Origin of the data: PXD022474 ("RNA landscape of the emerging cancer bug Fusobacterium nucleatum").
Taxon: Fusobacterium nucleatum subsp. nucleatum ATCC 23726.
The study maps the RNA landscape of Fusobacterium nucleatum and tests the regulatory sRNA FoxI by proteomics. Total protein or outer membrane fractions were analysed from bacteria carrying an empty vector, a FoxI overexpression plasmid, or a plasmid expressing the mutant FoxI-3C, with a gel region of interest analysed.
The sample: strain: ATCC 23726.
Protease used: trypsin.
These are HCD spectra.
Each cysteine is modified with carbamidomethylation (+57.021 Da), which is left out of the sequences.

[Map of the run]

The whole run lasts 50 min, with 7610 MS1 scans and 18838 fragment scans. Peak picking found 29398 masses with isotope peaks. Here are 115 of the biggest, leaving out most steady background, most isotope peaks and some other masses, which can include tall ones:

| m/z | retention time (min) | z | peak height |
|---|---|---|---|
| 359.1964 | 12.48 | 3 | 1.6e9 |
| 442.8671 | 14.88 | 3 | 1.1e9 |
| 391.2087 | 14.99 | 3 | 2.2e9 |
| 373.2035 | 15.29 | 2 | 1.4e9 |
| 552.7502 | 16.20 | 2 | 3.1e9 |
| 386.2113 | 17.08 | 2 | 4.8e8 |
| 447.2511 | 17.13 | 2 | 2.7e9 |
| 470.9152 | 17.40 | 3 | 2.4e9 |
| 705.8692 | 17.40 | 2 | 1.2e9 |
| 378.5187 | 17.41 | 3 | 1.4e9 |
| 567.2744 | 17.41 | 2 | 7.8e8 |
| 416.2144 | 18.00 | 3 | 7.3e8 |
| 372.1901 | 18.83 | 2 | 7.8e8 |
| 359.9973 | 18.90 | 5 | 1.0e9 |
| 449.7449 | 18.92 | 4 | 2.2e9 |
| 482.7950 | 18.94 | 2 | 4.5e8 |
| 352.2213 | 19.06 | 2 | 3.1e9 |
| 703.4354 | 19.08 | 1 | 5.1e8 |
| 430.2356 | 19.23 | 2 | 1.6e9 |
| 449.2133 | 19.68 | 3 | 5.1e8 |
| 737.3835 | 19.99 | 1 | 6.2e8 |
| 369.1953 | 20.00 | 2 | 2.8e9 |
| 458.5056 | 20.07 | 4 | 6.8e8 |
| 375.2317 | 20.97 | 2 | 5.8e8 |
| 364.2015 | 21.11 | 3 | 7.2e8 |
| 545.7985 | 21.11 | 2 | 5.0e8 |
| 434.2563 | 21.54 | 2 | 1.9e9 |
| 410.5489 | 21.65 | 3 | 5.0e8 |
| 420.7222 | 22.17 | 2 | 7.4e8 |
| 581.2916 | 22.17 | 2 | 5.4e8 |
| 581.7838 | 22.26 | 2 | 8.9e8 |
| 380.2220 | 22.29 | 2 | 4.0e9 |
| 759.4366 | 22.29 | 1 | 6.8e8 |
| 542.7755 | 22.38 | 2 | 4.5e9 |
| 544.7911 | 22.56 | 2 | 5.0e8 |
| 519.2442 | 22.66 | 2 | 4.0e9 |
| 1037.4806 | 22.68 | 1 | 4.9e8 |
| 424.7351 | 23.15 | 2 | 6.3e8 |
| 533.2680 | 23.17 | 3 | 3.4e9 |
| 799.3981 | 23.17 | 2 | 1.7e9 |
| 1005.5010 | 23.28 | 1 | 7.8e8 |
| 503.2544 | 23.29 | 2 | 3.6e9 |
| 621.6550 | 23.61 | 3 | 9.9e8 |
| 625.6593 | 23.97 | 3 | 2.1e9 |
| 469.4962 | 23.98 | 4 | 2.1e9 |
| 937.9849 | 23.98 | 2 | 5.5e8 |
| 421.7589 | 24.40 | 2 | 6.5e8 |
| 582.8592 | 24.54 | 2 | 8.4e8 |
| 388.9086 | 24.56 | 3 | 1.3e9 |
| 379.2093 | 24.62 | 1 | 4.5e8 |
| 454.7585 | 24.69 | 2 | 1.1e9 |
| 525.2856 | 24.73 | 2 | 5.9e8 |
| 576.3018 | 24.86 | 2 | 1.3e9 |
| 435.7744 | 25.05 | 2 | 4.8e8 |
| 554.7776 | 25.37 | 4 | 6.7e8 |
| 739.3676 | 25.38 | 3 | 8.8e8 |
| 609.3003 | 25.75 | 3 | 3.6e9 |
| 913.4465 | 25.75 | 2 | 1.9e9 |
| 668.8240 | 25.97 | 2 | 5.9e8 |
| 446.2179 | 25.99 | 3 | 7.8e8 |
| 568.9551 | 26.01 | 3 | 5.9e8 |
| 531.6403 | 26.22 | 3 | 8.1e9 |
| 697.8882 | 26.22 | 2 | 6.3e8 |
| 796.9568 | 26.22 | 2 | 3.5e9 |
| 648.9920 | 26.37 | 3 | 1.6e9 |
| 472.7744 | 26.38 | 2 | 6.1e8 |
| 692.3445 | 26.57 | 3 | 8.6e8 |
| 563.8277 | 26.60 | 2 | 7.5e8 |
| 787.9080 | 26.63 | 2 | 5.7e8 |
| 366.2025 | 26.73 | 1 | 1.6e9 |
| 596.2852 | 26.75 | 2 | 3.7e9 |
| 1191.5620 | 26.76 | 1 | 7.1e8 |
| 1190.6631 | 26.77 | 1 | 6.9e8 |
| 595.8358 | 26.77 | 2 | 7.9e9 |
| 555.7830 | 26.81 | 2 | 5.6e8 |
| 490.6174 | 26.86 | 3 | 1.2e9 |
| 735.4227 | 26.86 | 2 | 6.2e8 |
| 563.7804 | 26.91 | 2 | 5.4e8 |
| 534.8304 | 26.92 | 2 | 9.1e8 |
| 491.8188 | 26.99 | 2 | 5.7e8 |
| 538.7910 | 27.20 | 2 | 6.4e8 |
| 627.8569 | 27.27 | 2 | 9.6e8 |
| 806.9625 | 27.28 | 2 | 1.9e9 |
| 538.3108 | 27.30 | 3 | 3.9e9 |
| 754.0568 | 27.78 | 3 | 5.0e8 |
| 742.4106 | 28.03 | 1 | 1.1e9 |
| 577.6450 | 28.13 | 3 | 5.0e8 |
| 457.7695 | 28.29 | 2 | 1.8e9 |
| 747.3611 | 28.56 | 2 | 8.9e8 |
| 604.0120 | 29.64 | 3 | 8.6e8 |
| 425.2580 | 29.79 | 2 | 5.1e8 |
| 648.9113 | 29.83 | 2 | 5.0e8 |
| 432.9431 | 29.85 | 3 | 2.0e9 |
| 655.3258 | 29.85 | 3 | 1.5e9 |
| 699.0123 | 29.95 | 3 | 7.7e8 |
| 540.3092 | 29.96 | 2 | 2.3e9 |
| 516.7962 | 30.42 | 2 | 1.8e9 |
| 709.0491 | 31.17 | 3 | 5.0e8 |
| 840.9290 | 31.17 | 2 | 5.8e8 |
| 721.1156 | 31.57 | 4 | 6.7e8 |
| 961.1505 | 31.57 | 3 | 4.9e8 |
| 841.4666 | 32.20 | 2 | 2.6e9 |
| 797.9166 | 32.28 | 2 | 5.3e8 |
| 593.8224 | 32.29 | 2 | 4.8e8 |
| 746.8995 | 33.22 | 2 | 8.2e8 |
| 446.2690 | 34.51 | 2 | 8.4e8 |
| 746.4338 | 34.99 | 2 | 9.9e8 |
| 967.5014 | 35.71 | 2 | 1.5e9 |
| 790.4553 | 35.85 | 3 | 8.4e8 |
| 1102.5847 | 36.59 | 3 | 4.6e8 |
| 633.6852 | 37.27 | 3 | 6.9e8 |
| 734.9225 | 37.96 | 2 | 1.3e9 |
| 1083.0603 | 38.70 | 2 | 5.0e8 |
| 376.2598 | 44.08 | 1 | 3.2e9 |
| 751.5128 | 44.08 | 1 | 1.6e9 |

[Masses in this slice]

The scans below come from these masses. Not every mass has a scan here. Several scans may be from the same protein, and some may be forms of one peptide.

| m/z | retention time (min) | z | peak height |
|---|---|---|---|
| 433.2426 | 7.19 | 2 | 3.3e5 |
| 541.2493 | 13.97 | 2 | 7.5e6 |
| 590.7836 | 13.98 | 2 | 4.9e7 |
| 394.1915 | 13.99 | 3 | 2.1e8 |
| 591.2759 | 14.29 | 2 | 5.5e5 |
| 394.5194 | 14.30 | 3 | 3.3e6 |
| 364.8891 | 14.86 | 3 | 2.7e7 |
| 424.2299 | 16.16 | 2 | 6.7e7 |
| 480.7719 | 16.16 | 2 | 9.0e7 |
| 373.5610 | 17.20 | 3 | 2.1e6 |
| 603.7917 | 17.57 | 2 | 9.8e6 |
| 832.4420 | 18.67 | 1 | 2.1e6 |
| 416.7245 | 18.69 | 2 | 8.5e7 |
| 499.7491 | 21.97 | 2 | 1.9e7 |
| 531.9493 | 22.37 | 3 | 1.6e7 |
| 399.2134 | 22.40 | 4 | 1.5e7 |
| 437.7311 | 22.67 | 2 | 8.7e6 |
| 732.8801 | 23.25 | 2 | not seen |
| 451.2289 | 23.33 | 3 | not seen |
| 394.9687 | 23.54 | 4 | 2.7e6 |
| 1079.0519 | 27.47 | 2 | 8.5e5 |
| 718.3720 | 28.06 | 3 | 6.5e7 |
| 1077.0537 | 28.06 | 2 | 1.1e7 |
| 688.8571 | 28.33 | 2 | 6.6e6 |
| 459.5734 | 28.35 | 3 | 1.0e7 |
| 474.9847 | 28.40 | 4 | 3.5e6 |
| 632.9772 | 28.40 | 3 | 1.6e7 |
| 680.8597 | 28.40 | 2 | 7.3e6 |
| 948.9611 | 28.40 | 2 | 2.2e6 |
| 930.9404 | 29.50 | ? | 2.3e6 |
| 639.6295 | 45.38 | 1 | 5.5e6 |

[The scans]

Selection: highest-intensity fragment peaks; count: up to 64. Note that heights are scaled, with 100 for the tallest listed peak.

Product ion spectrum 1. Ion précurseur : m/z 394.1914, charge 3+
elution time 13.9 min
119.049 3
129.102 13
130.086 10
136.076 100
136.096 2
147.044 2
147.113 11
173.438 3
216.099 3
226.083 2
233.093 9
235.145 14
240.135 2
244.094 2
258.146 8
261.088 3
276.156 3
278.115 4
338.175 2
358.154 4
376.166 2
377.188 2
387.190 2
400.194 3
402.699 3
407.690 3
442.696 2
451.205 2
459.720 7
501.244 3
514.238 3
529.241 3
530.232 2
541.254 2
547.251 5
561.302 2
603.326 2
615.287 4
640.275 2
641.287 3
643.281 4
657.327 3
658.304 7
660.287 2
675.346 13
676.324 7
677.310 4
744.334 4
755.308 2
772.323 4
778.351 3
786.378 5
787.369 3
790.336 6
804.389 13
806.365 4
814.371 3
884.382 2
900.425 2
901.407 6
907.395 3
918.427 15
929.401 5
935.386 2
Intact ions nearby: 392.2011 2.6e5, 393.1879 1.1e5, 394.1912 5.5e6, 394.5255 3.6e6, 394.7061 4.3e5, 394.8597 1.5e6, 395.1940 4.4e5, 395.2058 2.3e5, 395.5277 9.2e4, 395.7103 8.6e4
Leading candidate: VYNENREEK
Confidence in the match: 99%
Identified fragments: 136.08 (Imm-Y) | 918.43 (y7) | 235.15 (a2) | 129.10 (y1-H2O) | 804.39 (y6) | 675.35 (y5) | 147.11 (y1) | 130.09 (y1-NH3) | 258.15 (y2-H2O) | 459.72 (y7 2+) | 901.41 (y7-NH3) | 786.38 (y6-H2O) | 278.12 (YN internal) | 787.37 (y6-NH3) | 276.16 (y2) | 529.24 (ENRE internal) | 216.10 (NE-CO internal) | 400.19 (ENR internal) | 514.24 (NENR internal) | 402.70 (y6 2+) | 451.21 (y7-NH3 2+) | 541.25 (y8 2+) | 561.30 (y4) | 377.19 (b3) | 244.09 (NE internal) | 226.08 (NE-H2O internal) | 900.43 (y7-H2O) | 387.19 (y3-H2O) | 338.18 (y5 2+)

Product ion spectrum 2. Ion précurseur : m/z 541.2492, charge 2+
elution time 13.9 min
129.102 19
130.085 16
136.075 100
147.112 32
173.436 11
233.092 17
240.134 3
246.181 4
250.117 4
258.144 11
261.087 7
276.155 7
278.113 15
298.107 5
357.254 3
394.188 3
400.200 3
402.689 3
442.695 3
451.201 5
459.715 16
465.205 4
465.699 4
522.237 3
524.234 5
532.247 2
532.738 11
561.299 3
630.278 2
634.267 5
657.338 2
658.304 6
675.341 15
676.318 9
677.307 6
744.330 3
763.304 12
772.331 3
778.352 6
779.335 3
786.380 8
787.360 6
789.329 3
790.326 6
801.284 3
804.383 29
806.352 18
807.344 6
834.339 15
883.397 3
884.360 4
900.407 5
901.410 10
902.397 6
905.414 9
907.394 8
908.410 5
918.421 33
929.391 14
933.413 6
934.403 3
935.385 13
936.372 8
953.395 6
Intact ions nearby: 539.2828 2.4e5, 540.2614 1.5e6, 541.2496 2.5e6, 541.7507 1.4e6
Against scan 1, this peptide measures about 99.07 Da lighter. The two peak together, so the shorter may have broken off the longer in the ion source. Shared peaks include that scan's y1, y2, y4, y5, y6, y6 2+, y7 and y7 2+. Shifted by that mass: that scan's b3 to 278.11 (b2 here).
Leading candidate: YNENREEK
Confidence in the match: 99%
Identified fragments: 136.08 (Imm-Y) | 918.42 (y7) | 147.11 (y1) | 804.38 (y6) | 129.10 (y1-H2O) | 806.35 (b6) | 459.72 (y7 2+) | 130.09 (y1-NH3) | 675.34 (y5) | 278.11 (b2) | 935.39 (b7) | 258.14 (y2-H2O) | 532.74 (precursor-NH3 2+) | 901.41 (y7-NH3) | 786.38 (y6-H2O) | 907.39 (a7) | 276.16 (y2) | 261.09 (b2-NH3) | 787.36 (y6-NH3) | 677.31 (b5) | 658.30 (y5-NH3) | 778.35 (a6) | 900.41 (y7-H2O) | 451.20 (y7-NH3 2+) | 250.12 (a2) | 402.69 (y6 2+) | 789.33 (b6-NH3) | 561.30 (y4) | 394.19 (y6-NH3 2+) | 532.25 (precursor-H2O 2+) | 657.34 (y5-H2O)

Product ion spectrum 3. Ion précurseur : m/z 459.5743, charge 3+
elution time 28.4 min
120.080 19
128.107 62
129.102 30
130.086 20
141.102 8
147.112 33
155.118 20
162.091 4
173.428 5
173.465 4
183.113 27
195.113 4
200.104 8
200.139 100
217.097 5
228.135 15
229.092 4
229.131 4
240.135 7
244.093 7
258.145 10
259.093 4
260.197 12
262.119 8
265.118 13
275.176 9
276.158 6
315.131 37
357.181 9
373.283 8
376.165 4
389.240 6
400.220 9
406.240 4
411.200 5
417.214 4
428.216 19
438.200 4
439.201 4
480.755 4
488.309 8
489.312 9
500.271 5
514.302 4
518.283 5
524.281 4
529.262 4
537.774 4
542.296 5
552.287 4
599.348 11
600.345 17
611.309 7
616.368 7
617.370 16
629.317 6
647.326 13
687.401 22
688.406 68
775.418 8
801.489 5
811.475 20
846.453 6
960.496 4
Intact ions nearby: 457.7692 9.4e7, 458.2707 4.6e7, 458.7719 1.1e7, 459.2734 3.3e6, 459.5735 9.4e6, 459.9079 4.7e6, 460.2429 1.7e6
Leading candidate: [+42.0106]-IFNNAKEELEK
Confidence in the match: 90%
Identified fragments: 128.11 (a1) | 147.11 (y1) | 129.10 (y1-H2O) | 130.09 (y1-NH3) | 120.08 (Imm-F) | 647.33 (y5) | 258.15 (y2-H2O) | 275.18 (a2) | 357.18 (b6-NH3 2+) | 775.42 (y6) | 611.31 (y10 2+) | 846.45 (y7) | 276.16 (y2) | 629.32 (y5-H2O) | 389.24 (y3) | 518.28 (y4) | 500.27 (y4-H2O) | 960.50 (y8) | 537.77 (y9 2+) | 417.21 (b3) | 529.26 (y9-NH3 2+) | 480.76 (y8 2+)

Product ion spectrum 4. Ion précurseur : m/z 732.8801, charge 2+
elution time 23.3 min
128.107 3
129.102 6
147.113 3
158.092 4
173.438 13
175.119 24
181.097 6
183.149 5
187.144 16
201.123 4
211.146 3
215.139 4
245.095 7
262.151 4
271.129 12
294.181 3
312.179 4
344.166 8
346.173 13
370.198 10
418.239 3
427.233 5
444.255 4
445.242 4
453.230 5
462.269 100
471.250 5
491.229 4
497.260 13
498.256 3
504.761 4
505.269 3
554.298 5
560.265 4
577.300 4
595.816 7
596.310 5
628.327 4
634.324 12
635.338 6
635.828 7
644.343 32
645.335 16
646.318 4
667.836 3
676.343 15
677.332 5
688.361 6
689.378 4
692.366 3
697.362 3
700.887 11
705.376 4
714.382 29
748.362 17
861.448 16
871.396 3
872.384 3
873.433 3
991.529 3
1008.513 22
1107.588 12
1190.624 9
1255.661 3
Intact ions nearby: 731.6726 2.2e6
Leading candidate: IPM[+15.9949]VFLNHGQHR
Confidence in the match: 99%
Identified fragments: 644.34 (y11-CH4SO 2+) | 175.12 (y1) | 1008.51 (y8) | 748.36 (y6) | 861.45 (y7) | 676.34 (y11 2+) | 497.26 (y4) | 634.32 (y5) | 1107.59 (y9) | 700.89 (precursor-CH4SO 2+) | 1190.62 (y10-CH4SO) | 344.17 (PM[+15.9949]V internal) | 183.15 (a2) | 554.30 (y9 2+) | 504.76 (y8 2+) | 312.18 (y2) | 577.30 (b10 2+) | 158.09 (y1-NH3) | 294.18 (b3-CH4SO) | 211.15 (b2) | 667.84 (y11-NH3 2+)

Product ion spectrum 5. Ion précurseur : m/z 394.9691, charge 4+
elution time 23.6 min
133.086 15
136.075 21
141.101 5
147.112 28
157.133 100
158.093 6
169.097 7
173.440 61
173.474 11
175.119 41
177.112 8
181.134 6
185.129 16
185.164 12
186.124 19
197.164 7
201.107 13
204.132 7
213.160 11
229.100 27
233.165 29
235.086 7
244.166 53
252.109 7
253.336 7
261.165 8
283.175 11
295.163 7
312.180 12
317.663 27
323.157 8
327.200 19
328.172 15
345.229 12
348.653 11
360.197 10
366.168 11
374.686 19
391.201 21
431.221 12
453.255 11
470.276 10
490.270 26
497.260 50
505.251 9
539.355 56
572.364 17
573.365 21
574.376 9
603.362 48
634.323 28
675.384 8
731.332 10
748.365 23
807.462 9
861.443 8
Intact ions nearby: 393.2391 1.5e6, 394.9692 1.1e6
Relative to scan 4, this peptide measures about 112.10 Da heavier. Shared peaks include scan 4's y1, y2, y4, y5, y6 and y7.
Leading candidate: KIPMVFLNHGQHR
Confidence in the match: 99%
Identified fragments: 497.26 (y4) | 175.12 (y1) | 634.32 (y5) | 317.66 (y5 2+) | 748.37 (y6) | 374.69 (y6 2+) | 328.17 (PMV internal) | 312.18 (y2) | 431.22 (y7 2+) | 453.26 (b4-NH3) | 366.17 (y6-NH3 2+) | 731.33 (y6-NH3) | 470.28 (b4) | 861.44 (y7) | 158.09 (y1-NH3)

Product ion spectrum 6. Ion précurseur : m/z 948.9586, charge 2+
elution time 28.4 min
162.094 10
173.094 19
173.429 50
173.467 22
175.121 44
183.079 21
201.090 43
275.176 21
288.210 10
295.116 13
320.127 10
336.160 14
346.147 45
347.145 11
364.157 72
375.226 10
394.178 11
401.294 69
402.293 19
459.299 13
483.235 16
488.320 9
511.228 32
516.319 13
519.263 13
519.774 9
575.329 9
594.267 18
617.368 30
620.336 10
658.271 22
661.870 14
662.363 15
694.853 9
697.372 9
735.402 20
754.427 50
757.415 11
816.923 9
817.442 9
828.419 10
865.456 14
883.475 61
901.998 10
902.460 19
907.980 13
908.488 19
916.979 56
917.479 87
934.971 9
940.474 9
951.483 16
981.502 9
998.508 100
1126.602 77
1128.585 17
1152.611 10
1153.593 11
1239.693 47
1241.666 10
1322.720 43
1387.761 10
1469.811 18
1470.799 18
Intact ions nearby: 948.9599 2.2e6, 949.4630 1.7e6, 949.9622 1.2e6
Leading candidate: [+26.0157]-SSYFM[+15.9949]LKDEHTDLLR
Confidence in the match: 90%
Identified fragments: 998.51 (y8) | 917.48 (precursor-CH4SO 2+ M+1) | 1126.60 (y9) | 364.16 (b3) | 401.29 (y3) | 883.48 (y7) | 916.98 (precursor-CH4SO 2+) | 754.43 (y6) | 1239.69 (y10) | 346.15 (b3-H2O) | 175.12 (y1) | 201.09 (b2) | 1322.72 (y11-CH4SO) | 511.23 (b4) | 617.37 (y5) | 658.27 (b5) | 183.08 (b2-H2O) | 173.09 (a2) | 594.27 (b5-CH4SO) | 336.16 (a3) | 865.46 (y7-H2O) | 516.32 (y4) | 295.12 (FM[+15.9949] internal) | 288.21 (y2) | 620.34 (y10 2+) | 940.47 (precursor-NH3 2+)

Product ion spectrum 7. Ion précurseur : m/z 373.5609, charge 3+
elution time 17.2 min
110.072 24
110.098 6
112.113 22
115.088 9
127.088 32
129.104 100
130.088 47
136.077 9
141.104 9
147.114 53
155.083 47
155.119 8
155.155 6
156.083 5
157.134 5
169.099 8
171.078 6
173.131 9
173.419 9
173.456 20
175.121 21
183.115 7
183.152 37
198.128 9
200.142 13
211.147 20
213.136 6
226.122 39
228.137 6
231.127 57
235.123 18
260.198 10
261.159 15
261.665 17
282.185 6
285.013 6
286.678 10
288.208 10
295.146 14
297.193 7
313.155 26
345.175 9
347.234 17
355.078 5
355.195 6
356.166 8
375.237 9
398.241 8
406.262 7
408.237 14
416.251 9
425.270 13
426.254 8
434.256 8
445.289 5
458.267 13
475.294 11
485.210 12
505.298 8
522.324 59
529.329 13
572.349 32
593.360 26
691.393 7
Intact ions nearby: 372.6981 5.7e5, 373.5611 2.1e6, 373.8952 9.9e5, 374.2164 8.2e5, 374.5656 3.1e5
Leading candidate: [+26.0157]-LAAKHPQSIK
Confidence in the match: 85%
Identified fragments: 129.10 (y1-H2O) | 147.11 (y1) | 130.09 (y1-NH3) | 183.15 (a2) | 572.35 (y5) | 313.16 (PQS internal) | 110.07 (Imm-H) | 112.11 (a1) | 211.15 (b2) | 347.23 (y3) | 295.15 (PQS-H2O internal) | 458.27 (y4-NH3) | 529.33 (b5-H2O) | 475.29 (y4) | 260.20 (y2) | 286.68 (y5 2+) | 434.26 (AKHP internal) | 691.39 (y6-H2O) | 282.19 (b3)

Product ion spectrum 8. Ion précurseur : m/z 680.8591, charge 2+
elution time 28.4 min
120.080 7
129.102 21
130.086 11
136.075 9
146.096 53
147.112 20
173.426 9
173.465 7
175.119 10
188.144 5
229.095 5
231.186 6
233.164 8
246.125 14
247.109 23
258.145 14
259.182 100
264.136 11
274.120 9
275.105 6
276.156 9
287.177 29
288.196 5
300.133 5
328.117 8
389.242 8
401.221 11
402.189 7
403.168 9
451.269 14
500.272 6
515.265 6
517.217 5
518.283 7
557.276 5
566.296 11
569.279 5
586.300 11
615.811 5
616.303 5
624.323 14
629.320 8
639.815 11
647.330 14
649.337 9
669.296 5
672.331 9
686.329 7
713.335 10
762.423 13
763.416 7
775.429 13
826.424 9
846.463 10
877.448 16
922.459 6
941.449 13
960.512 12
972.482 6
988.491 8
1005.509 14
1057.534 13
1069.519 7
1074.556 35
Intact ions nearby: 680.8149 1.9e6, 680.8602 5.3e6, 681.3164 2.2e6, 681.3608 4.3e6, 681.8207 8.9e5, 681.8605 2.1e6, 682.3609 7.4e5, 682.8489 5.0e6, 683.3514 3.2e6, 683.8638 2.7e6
Compared with scan 3, this peptide measures about 16.00 Da lighter. The peaks in common include scan 3's y1, y2, y3, y4, y5, y6, y7 and y8. Moved by the same mass: that scan's b3 to 401.22.
Leading candidate: [+26.0157]-IFNNAKEELEK
Confidence in the match: 60%
Identified fragments: 259.18 (a2) | 1074.56 (y9) | 287.18 (b2) | 129.10 (y1-H2O) | 147.11 (y1) | 647.33 (y5) | 258.15 (y2-H2O) | 1057.53 (y9-NH3) | 775.43 (y6) | 960.51 (y8) | 130.09 (y1-NH3) | 586.30 (b5) | 401.22 (b3) | 846.46 (y7) | 826.42 (b7-NH3) | 276.16 (y2) | 389.24 (y3) | 629.32 (y5-H2O) | 518.28 (y4) | 120.08 (Imm-F) | 972.48 (b8) | 515.27 (b4) | 500.27 (y4-H2O) | 229.10 (NN internal) | 300.13 (NNA internal) | 569.28 (b5-NH3)

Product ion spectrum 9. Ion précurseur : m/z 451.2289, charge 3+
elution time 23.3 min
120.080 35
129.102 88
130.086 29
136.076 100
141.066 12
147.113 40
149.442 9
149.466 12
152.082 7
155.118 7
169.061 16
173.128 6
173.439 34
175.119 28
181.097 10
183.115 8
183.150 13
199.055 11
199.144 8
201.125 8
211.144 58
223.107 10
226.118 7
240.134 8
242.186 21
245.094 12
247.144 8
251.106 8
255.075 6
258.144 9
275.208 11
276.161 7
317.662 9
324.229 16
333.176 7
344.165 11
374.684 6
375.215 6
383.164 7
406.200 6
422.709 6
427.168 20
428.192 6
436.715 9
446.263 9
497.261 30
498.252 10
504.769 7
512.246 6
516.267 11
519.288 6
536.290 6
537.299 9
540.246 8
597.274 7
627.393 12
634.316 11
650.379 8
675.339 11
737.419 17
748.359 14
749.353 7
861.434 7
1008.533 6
Against scan 4, this peptide measures about 113.08 Da lighter. Shared peaks include scan 4's y1, y4, y5, y6, y7 and y8 2+.
Leading candidate: PM[+15.9949]VFLNHGQHR
Confidence in the match: 95%
Identified fragments: 120.08 (Imm-F) | 497.26 (y4) | 175.12 (y1) | 748.36 (y6) | 245.09 (b2) | 634.32 (y5) | 344.17 (b3) | 181.10 (b2-CH4SO) | 317.66 (y5 2+) | 504.77 (y8 2+) | 861.43 (y7) | 512.25 (b9-NH3 2+) | 374.68 (y6 2+) | 422.71 (y7-NH3 2+)

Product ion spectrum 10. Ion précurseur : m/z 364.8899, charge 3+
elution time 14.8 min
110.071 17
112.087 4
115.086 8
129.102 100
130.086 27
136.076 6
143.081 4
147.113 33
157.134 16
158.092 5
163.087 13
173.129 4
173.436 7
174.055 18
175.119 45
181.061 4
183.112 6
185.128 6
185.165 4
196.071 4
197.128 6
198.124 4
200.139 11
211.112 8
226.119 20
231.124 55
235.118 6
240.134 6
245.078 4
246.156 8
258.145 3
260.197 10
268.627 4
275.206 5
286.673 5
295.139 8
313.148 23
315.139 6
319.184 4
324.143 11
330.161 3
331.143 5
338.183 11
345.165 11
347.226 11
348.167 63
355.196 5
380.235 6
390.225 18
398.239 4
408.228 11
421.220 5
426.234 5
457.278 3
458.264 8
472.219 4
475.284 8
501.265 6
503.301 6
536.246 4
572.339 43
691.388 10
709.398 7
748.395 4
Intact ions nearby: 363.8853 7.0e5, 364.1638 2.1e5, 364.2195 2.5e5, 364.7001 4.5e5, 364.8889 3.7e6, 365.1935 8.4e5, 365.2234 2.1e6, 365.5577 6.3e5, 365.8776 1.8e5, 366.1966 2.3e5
Relative to scan 7, the neutral mass is about 26.01 Da lighter. The peaks in common include scan 7's y1, y2, y3, y4, y5 and y5 2+. Moved by the same mass: that scan's b2 to 185.13.
Leading candidate: LAAKHPQSIK
Confidence in the match: 99%
Identified fragments: 129.10 (y1-H2O) | 572.34 (y5) | 147.11 (y1) | 130.09 (y1-NH3) | 313.15 (PQS internal) | 110.07 (Imm-H) | 157.13 (a2) | 408.23 (b8-H2O 2+) | 347.23 (y3) | 691.39 (y6-H2O) | 260.20 (y2) | 458.26 (y4-NH3) | 475.28 (y4) | 295.14 (PQS-H2O internal) | 709.40 (y6) | 185.13 (b2) | 426.23 (PQSI internal) | 286.67 (y5 2+) | 457.28 (y4-H2O)

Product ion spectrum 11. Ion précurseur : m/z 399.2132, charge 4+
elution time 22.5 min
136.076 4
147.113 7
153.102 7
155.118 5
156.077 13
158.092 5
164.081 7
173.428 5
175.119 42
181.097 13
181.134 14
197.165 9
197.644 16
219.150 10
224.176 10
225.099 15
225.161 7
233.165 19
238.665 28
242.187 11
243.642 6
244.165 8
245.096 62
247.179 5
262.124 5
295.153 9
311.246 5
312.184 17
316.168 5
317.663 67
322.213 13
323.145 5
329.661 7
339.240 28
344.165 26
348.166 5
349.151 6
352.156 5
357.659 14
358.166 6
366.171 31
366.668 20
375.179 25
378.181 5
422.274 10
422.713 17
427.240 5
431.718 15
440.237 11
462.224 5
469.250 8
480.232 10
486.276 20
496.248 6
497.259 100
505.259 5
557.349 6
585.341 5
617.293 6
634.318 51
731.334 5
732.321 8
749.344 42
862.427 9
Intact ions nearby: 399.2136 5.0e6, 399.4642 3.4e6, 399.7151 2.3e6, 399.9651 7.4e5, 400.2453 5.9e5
Compared with scan 5, this peptide measures about 16.98 Da heavier. Shared peaks include that scan's y1, y4, y5 and y5 2+.
Leading candidate: KIPM[+15.9949]VFLN[+0.9840]HGQHR
Confidence in the match: 98%
Identified fragments: 497.26 (y4) | 317.66 (y5 2+) | 245.10 (PM[+15.9949] internal) | 634.32 (y5) | 175.12 (y1) | 749.34 (y6) | 339.24 (b3) | 344.17 (PM[+15.9949]V internal) | 375.18 (y6 2+) | 486.28 (b4) | 431.72 (y7 2+) | 322.21 (b3-NH3) | 242.19 (b2) | 440.24 (y3) | 224.18 (b2-H2O) | 480.23 (y4-NH3) | 422.27 (b4-CH4SO) | 295.15 (y2-NH3) | 862.43 (y7) | 469.25 (b4-NH3) | 732.32 (y6-NH3) | 225.16 (b2-NH3) | 557.35 (a5) | 617.29 (y5-NH3) | 243.64 (b4 2+) | 585.34 (b5) | 323.15 (HGQ internal) | 311.25 (a3) | 158.09 (y1-NH3)

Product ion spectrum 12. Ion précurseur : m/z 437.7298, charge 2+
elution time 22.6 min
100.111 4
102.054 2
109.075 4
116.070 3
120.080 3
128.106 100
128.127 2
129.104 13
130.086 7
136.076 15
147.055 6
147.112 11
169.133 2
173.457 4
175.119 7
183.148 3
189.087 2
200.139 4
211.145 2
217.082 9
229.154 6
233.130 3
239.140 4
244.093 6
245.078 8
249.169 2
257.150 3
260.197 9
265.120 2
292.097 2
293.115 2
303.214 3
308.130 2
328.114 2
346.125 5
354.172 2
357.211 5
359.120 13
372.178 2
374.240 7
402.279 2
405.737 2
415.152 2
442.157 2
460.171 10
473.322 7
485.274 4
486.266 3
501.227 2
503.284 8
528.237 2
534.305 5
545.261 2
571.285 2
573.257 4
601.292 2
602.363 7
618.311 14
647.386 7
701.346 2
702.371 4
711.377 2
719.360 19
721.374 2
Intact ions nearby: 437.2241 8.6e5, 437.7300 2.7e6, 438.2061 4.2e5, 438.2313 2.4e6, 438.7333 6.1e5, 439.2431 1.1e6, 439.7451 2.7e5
Leading candidate: [+42.0106]-ITDENLK
Confidence in the match: 85%
Identified fragments: 128.11 (a1) | 719.36 (y6) | 618.31 (y5) | 129.10 (y1-H2O) | 359.12 (DEN internal) | 147.11 (y1) | 460.17 (TDEN internal) | 260.20 (y2) | 217.08 (TD internal) | 503.28 (y4) | 245.08 (DE internal) | 374.24 (y3) | 130.09 (y1-NH3) | 244.09 (EN internal) | 229.15 (a2) | 346.13 (TDE internal) | 357.21 (y3-NH3) | 239.14 (b2-H2O) | 485.27 (y4-H2O) | 257.15 (b2) | 372.18 (b3) | 102.05 (Imm-E) | 189.09 (TD-CO internal) | 328.11 (TDE-H2O internal) | 701.35 (y6-H2O)

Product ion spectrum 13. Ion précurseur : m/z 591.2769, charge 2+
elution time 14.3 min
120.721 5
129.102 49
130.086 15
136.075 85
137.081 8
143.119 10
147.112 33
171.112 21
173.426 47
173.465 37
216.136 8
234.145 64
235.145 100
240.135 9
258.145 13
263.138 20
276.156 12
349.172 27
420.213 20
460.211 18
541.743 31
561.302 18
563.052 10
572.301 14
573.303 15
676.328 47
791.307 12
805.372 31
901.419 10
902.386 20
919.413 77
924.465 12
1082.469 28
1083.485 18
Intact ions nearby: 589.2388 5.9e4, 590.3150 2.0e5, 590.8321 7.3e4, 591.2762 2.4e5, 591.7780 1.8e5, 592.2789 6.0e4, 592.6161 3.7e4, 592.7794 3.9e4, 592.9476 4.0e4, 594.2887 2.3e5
Compared with scan 1, the neutral mass is about 0.99 Da heavier. Recurring here: scan 1's y1, y2 and y4. Shifted by that mass, divided by the ion's charge: scan 1's y5 to 676.33, y6 to 805.37, y7 to 919.41, y7 2+ to 460.21, y8 2+ to 541.74.
Leading candidate: VYNEN[+0.9840]REEK
Confidence in the match: 99%
Identified fragments: 235.15 (a2) | 136.08 (Imm-Y) | 919.41 (y7) | 129.10 (y1-H2O) | 676.33 (y5) | 147.11 (y1) | 805.37 (y6) | 541.74 (y8 2+) | 1082.47 (y8) | 902.39 (y7-NH3) | 263.14 (b2) | 561.30 (y4) | 460.21 (y7 2+) | 130.09 (y1-NH3) | 258.15 (y2-H2O) | 276.16 (y2)

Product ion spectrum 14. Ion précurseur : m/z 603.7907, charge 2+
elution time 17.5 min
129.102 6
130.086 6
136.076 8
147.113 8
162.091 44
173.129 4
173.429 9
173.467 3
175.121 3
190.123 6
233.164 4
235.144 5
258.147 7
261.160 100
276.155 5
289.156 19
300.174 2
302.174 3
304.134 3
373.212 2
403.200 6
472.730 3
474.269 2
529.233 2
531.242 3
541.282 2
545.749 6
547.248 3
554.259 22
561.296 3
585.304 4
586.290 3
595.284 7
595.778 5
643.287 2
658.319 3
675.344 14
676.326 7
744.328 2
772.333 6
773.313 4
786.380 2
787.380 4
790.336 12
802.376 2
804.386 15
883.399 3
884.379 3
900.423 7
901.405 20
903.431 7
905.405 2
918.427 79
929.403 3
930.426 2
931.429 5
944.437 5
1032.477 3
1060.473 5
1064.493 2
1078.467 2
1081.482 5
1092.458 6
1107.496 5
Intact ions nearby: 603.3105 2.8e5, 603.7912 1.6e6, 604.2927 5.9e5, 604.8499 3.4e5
Leading candidate: unknown

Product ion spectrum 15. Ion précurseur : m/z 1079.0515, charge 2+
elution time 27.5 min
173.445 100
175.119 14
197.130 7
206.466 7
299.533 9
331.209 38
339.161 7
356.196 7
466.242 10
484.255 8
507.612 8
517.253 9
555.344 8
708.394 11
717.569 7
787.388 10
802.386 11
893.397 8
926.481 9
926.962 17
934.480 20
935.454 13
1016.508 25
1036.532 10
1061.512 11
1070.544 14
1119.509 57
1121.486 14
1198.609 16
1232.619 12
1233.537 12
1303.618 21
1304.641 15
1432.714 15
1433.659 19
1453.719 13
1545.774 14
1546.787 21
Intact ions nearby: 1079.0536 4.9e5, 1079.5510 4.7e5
Leading candidate: QLNQKLEALPEEQW[+3.9949]DGVR
Confidence in the match: 35%
Identified fragments: 1119.51 (y9) | 331.21 (y3) | 1546.79 (y13 M+1) | 1303.62 (y11) | 175.12 (y1) | 1545.77 (y13) | 1070.54 (precursor-NH3 2+) | 708.39 (b6-NH3) | 466.24 (b4-H2O) | 893.40 (y7) | 484.26 (b4) | 356.20 (b3) | 339.16 (b3-NH3)

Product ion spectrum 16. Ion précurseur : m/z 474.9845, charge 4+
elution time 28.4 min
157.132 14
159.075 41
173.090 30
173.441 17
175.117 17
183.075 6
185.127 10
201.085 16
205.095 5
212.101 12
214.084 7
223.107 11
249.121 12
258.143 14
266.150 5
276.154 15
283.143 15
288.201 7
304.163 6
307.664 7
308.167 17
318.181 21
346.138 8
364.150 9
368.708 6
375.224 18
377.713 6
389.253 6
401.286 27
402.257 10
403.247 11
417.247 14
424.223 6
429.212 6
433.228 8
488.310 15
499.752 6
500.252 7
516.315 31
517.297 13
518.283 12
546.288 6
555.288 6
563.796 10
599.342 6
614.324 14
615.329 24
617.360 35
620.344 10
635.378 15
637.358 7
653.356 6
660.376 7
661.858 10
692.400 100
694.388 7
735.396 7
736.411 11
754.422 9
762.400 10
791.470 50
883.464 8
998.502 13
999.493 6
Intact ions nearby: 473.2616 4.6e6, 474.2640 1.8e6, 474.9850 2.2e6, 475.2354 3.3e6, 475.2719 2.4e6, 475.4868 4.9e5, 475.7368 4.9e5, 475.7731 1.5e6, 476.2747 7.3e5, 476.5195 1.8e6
The same neutral mass as scan 6, in a different charge state and at about the same time. Shared peaks include scan 6's y1, y3, y4, y5, y6, y7, y8 and y10 2+.
Leading candidate: [+26.0157]-SSYFM[+15.9949]LKDEHTDLLR
Confidence in the match: 85%
Identified fragments: 617.36 (y5) | 516.32 (y4) | 173.09 (a2) | 401.29 (y3) | 175.12 (y1) | 201.09 (b2) | 998.50 (y8) | 736.41 (y6-H2O) | 563.80 (y9 2+) | 620.34 (y10 2+) | 754.42 (y6) | 364.15 (b3) | 433.23 (y7-H2O 2+) | 346.14 (b3-H2O) | 883.46 (y7) | 288.20 (y2) | 500.25 (y8 2+ M+1) | 368.71 (y6-H2O 2+) | 183.08 (b2-H2O) | 377.71 (y6 2+) | 499.75 (y8 2+) | 599.34 (y5-H2O) | 555.29 (y9-NH3 2+)

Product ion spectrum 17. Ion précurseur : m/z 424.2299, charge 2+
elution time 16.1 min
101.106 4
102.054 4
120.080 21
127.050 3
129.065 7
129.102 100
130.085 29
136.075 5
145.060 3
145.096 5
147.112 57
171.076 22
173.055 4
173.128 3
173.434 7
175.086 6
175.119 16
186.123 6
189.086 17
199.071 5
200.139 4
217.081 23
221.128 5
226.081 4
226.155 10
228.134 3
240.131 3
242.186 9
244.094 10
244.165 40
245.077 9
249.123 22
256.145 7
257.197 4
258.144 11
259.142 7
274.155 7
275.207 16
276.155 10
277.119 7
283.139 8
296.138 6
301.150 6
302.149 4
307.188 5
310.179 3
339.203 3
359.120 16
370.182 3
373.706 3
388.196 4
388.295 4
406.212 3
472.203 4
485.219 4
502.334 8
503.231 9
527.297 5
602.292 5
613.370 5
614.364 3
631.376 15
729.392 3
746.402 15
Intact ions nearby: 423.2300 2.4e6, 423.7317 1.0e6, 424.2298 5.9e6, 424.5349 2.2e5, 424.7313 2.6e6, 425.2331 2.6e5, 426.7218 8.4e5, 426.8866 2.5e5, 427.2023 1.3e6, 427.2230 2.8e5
Leading candidate: TDENLKK
Confidence in the match: 99%
Identified fragments: 129.10 (y1-H2O) | 147.11 (y1) | 130.09 (y1-NH3) | 217.08 (b2) | 189.09 (a2) | 275.21 (y2) | 359.12 (DEN internal) | 631.38 (y5) | 746.40 (y6) | 502.33 (y4) | 613.37 (y5-H2O) | 199.07 (b2-H2O) | 307.19 (y5-H2O 2+) | 388.30 (y3) | 102.05 (Imm-E) | 472.20 (DENL internal) | 257.20 (y2-H2O) | 101.11 (Imm-K) | 373.71 (y6 2+)

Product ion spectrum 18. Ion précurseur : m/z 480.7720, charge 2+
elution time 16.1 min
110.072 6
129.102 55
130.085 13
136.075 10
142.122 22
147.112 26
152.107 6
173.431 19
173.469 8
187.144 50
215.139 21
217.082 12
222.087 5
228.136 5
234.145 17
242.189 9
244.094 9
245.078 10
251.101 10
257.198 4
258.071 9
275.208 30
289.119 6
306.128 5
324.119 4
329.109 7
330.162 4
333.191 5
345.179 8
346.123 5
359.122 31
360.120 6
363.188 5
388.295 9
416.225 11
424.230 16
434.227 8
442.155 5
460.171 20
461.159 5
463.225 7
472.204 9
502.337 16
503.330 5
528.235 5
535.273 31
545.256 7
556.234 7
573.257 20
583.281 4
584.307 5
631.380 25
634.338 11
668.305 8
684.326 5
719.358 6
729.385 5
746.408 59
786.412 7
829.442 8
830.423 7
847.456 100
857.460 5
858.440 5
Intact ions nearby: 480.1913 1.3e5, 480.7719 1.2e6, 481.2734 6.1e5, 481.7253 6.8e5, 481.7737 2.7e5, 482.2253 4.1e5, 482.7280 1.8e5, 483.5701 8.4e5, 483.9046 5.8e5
Compared with scan 17, the neutral mass is about 113.08 Da heavier. The two peak together, so the shorter may have broken off the longer in the ion source. The peaks in common include scan 17's y1, y2, y3, y4, y5 and y6. Moved by the same mass: scan 17's b2 to 330.16 (b3 here).
Leading candidate: ITDENLKK
Confidence in the match: 99%
Identified fragments: 847.46 (y7) | 746.41 (y6) | 129.10 (y1-H2O) | 187.14 (a2) | 359.12 (DEN internal) | 275.21 (y2) | 147.11 (y1) | 631.38 (y5) | 215.14 (b2) | 460.17 (TDEN internal) | 573.26 (b5) | 424.23 (y7 2+) | 502.34 (y4) | 130.09 (y1-NH3) | 217.08 (TD internal) | 245.08 (DE internal) | 244.09 (EN internal) | 242.19 (LK internal) | 472.20 (DENL internal) | 388.30 (y3) | 829.44 (y7-H2O) | 556.23 (b5-NH3) | 545.26 (a5) | 830.42 (y7-NH3) | 729.39 (y6-NH3) | 228.14 (NL internal) | 346.12 (TDE internal) | 330.16 (b3) | 257.20 (y2-H2O)

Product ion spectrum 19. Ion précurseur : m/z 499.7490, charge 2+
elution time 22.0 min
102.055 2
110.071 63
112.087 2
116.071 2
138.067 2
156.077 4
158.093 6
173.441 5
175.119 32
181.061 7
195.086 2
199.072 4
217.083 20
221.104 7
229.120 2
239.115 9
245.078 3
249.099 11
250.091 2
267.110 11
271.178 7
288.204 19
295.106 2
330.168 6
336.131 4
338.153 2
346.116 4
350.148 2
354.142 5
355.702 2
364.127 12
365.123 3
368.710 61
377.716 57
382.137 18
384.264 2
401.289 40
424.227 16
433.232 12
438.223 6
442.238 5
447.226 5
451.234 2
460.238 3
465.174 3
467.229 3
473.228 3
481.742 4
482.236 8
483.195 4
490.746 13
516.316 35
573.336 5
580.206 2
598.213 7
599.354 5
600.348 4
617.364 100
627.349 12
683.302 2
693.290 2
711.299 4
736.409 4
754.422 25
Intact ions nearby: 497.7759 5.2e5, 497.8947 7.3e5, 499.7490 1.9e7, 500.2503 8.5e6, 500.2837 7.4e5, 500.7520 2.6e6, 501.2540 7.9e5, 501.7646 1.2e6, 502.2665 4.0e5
Compared with scan 6, the neutral mass is about 898.42 Da lighter. Shared peaks include that scan's y1, y2, y3, y4, y5 and y6.
Leading candidate: DEHTDLLR
Confidence in the match: 99%
Identified fragments: 617.36 (y5) | 110.07 (Imm-H) | 368.71 (y6-H2O 2+) | 377.72 (y6 2+) | 401.29 (y3) | 516.32 (y4) | 175.12 (y1) | 754.42 (y6) | 217.08 (a2) | 288.20 (y2) | 382.14 (b3) | 490.75 (precursor-H2O 2+) | 364.13 (b3-H2O) | 433.23 (y7-H2O 2+) | 249.10 (EH-H2O internal) | 267.11 (EH internal) | 239.12 (HT internal) | 598.21 (b5) | 271.18 (y2-NH3) | 221.10 (HT-H2O internal) | 158.09 (y1-NH3) | 330.17 (TDL internal) | 599.35 (y5-H2O) | 442.24 (y7 2+) | 354.14 (a3) | 711.30 (b6) | 736.41 (y6-H2O) | 245.08 (b2) | 465.17 (b4-H2O) | 467.23 (HTDL internal) | 112.09 (Imm-R-NH3) | 384.26 (y3-NH3) | 580.21 (b5-H2O) | 683.30 (a6) | 693.29 (b6-H2O) | 102.06 (Imm-E) | 229.12 (DL internal)

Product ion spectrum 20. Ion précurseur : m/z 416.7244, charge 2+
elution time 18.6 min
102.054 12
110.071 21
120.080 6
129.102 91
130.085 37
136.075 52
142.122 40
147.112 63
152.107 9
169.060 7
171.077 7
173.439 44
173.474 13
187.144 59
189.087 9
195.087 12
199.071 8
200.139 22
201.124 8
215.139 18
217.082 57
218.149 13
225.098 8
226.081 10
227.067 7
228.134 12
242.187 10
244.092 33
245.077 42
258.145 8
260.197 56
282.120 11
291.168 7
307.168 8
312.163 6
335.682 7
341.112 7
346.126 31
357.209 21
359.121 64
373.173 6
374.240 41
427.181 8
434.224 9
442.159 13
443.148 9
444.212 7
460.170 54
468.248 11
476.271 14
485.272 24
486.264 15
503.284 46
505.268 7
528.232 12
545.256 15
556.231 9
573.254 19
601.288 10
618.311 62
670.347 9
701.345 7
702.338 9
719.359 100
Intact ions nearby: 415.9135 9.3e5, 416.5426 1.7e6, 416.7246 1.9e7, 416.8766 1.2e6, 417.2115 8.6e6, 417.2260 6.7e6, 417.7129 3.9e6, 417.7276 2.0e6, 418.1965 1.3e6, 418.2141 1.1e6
Against scan 12, this peptide measures about 42.01 Da lighter. Shared peaks include that scan's y1, y2, y3, y4, y5 and y6. Shifted by that mass: that scan's b2 to 215.14.
Leading candidate: ITDENLK
Confidence in the match: 99%
Identified fragments: 719.36 (y6) | 129.10 (y1-H2O) | 359.12 (DEN internal) | 147.11 (y1) | 618.31 (y5) | 187.14 (a2) | 217.08 (TD internal) | 260.20 (y2) | 460.17 (TDEN internal) | 503.28 (y4) | 245.08 (DE internal) | 374.24 (y3) | 130.09 (y1-NH3) | 244.09 (EN internal) | 346.13 (TDE internal) | 485.27 (y4-H2O) | 200.14 (NL-CO internal) | 573.25 (b5) | 215.14 (b2) | 545.26 (a5) | 102.05 (Imm-E) | 228.13 (NL internal) | 601.29 (y5-NH3) | 226.08 (EN-H2O internal) | 242.19 (y2-H2O) | 556.23 (b5-NH3) | 189.09 (TD-CO internal) | 702.34 (y6-NH3) | 199.07 (TD-H2O internal) | 341.11 (DEN-H2O internal) | 701.35 (y6-H2O) | 227.07 (DE-H2O internal)

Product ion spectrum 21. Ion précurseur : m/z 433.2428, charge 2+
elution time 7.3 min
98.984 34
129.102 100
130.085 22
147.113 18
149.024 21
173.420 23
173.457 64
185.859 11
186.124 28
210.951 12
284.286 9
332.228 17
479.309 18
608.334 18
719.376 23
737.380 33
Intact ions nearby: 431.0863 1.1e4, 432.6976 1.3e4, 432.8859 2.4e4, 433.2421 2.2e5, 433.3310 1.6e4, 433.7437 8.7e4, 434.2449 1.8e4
Leading candidate: KEEFGKK
Confidence in the match: 95%
Identified fragments: 129.10 (y1-H2O) | 737.38 (y6) | 719.38 (b6) | 130.09 (y1-NH3) | 147.11 (y1) | 608.33 (y5) | 332.23 (y3)

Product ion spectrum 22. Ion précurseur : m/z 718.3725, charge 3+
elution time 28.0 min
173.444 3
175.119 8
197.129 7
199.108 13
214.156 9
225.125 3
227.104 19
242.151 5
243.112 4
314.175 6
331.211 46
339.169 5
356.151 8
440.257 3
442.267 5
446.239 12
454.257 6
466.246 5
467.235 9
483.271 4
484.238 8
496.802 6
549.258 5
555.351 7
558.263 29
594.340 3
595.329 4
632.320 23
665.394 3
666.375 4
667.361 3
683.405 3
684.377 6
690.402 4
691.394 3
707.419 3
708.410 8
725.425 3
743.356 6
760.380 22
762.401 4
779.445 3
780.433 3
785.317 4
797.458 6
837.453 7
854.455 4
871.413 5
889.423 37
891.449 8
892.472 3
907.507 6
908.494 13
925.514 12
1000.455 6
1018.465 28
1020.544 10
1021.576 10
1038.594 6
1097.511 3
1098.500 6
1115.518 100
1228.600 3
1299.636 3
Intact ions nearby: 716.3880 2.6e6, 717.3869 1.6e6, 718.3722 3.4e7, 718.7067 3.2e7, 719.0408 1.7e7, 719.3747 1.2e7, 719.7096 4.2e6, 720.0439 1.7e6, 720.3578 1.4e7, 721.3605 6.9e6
Leading candidate: QLNQKLEALPEEQWDGVR
Confidence in the match: 99%
Identified fragments: 1115.52 (y9) | 331.21 (y3) | 889.42 (y7) | 558.26 (y9 2+) | 1018.47 (y8) | 632.32 (y5) | 760.38 (y6) | 227.10 (PE internal) | 199.11 (PE-CO internal) | 908.49 (b8-NH3) | 925.51 (b8) | 446.24 (y4) | 1021.58 (b9-NH3) | 214.16 (a2) | 708.41 (b6-NH3) | 175.12 (y1) | 837.45 (b7-NH3) | 907.51 (b8-H2O) | 1098.50 (y9-NH3) | 454.26 (b8-H2O 2+) | 743.36 (y6-NH3) | 1038.59 (b9) | 1000.46 (y8-H2O) | 314.18 (LEA internal) | 466.25 (b4-H2O) | 871.41 (y7-H2O) | 339.17 (b3-NH3) | 549.26 (y9-H2O 2+) | 442.27 (KLEA internal) | 242.15 (b2) | 854.46 (b14 2+) | 595.33 (b5-NH3) | 243.11 (NQ internal) | 785.32 (PEEQWD internal) | 1228.60 (y10) | 1299.64 (y11) | 1097.51 (y9-H2O) | 594.34 (b5-H2O) | 725.43 (b6) | 707.42 (b6-H2O) | 225.13 (b2-NH3)

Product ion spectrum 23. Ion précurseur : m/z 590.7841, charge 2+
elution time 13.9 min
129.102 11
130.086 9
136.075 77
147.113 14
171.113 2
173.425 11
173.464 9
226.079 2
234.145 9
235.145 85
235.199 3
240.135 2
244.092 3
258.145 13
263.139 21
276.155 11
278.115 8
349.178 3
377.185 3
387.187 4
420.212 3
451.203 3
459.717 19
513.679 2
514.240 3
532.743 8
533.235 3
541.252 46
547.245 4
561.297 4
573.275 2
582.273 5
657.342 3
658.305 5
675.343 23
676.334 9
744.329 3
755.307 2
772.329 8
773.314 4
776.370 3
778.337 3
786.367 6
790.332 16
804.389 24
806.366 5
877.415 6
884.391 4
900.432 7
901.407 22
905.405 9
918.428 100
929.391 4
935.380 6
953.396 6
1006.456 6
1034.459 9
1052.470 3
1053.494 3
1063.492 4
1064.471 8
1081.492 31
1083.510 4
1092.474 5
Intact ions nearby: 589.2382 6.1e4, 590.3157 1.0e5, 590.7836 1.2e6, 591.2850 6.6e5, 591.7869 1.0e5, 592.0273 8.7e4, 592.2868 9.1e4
The same neutral mass as scan 1, at another charge and at about the same time. Shared peaks include scan 1's y1, y2, y4, y5, y6, y7, y7 2+ and y8 2+.
Leading candidate: VYNENREEK
Confidence in the match: 99%
Identified fragments: 918.43 (y7) | 235.15 (a2) | 136.08 (Imm-Y) | 541.25 (y8 2+) | 1081.49 (y8) | 804.39 (y6) | 675.34 (y5) | 901.41 (y7-NH3) | 263.14 (b2) | 459.72 (y7 2+) | 147.11 (y1) | 258.15 (y2-H2O) | 129.10 (y1-H2O) | 276.16 (y2) | 1034.46 (b8) | 905.41 (b7) | 130.09 (y1-NH3) | 1064.47 (y8-NH3) | 278.12 (YN internal) | 1006.46 (a8) | 877.42 (a7) | 582.27 (precursor-NH3 2+) | 561.30 (y4) | 387.19 (y3-H2O) | 451.20 (y7-NH3 2+) | 776.37 (b6) | 377.19 (b3) | 514.24 (NENR internal) | 244.09 (NE internal)

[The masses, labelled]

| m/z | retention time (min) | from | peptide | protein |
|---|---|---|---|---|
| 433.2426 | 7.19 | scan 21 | KEEFGKK | hgdB |
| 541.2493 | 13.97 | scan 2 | YNENREEK | hgdB |
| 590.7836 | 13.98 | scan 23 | VYNENREEK | hgdB |
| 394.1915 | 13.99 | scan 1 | VYNENREEK | hgdB |
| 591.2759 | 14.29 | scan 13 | VYNEN[+0.9840]REEK | hgdB |
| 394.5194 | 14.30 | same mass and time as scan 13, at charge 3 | VYNEN[+0.9840]REEK | hgdB |
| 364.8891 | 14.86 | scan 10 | LAAKHPQSIK | hgdB |
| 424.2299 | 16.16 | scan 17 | TDENLKK | hgdB |
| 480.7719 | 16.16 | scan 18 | ITDENLKK | hgdB |
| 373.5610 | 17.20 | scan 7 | [+26.0157]-LAAKHPQSIK | hgdB |
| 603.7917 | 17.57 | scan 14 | not assigned | - |
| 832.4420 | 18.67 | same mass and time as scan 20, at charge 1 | ITDENLK | hgdB |
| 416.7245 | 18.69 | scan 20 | ITDENLK | hgdB |
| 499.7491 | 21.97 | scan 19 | DEHTDLLR | hgdB |
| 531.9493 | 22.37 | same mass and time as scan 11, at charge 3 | KIPM[+15.9949]VFLN[+0.9840]HGQHR | hgdB |
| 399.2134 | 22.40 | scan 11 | KIPM[+15.9949]VFLN[+0.9840]HGQHR | hgdB |
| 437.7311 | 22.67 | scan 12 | [+42.0106]-ITDENLK | hgdB |
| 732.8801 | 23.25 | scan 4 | IPM[+15.9949]VFLNHGQHR | hgdB |
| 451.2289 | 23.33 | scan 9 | PM[+15.9949]VFLNHGQHR | hgdB |
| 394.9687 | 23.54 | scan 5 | KIPMVFLNHGQHR | hgdB |
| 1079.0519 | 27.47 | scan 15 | QLNQKLEALPEEQW[+3.9949]DGVR (only a guess) | hgdB, if the peptide is right |
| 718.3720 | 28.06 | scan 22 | QLNQKLEALPEEQWDGVR | hgdB |
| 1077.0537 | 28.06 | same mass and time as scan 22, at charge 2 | QLNQKLEALPEEQWDGVR | hgdB |
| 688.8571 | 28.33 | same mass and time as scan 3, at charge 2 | [+42.0106]-IFNNAKEELEK | hgdB |
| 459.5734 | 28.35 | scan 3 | [+42.0106]-IFNNAKEELEK | hgdB |
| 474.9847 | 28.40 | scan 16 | [+26.0157]-SSYFM[+15.9949]LKDEHTDLLR | hgdB |
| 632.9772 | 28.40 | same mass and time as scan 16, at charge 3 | [+26.0157]-SSYFM[+15.9949]LKDEHTDLLR | hgdB |
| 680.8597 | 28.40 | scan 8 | [+26.0157]-IFNNAKEELEK (uncertain) | hgdB, if the peptide is right |
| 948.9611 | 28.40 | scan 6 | [+26.0157]-SSYFM[+15.9949]LKDEHTDLLR | hgdB |
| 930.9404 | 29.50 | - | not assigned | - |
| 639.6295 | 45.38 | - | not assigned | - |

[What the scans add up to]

- Scans 1, 2, 3, 4, 5, 6, 7, 9, 10, 11, 12, 13, 16, 17, 18, 19, 20, 21, 22 and 23: 14 peptides of 2-hydroxyglutaryl-CoA dehydratase D-component (hgdB, D5RC19). These scans cover residues 118-137, 142-152, 158-165, 169-177, 183-192 and 202-234 of its 382 residues. Scans 8 and 15 may belong here too.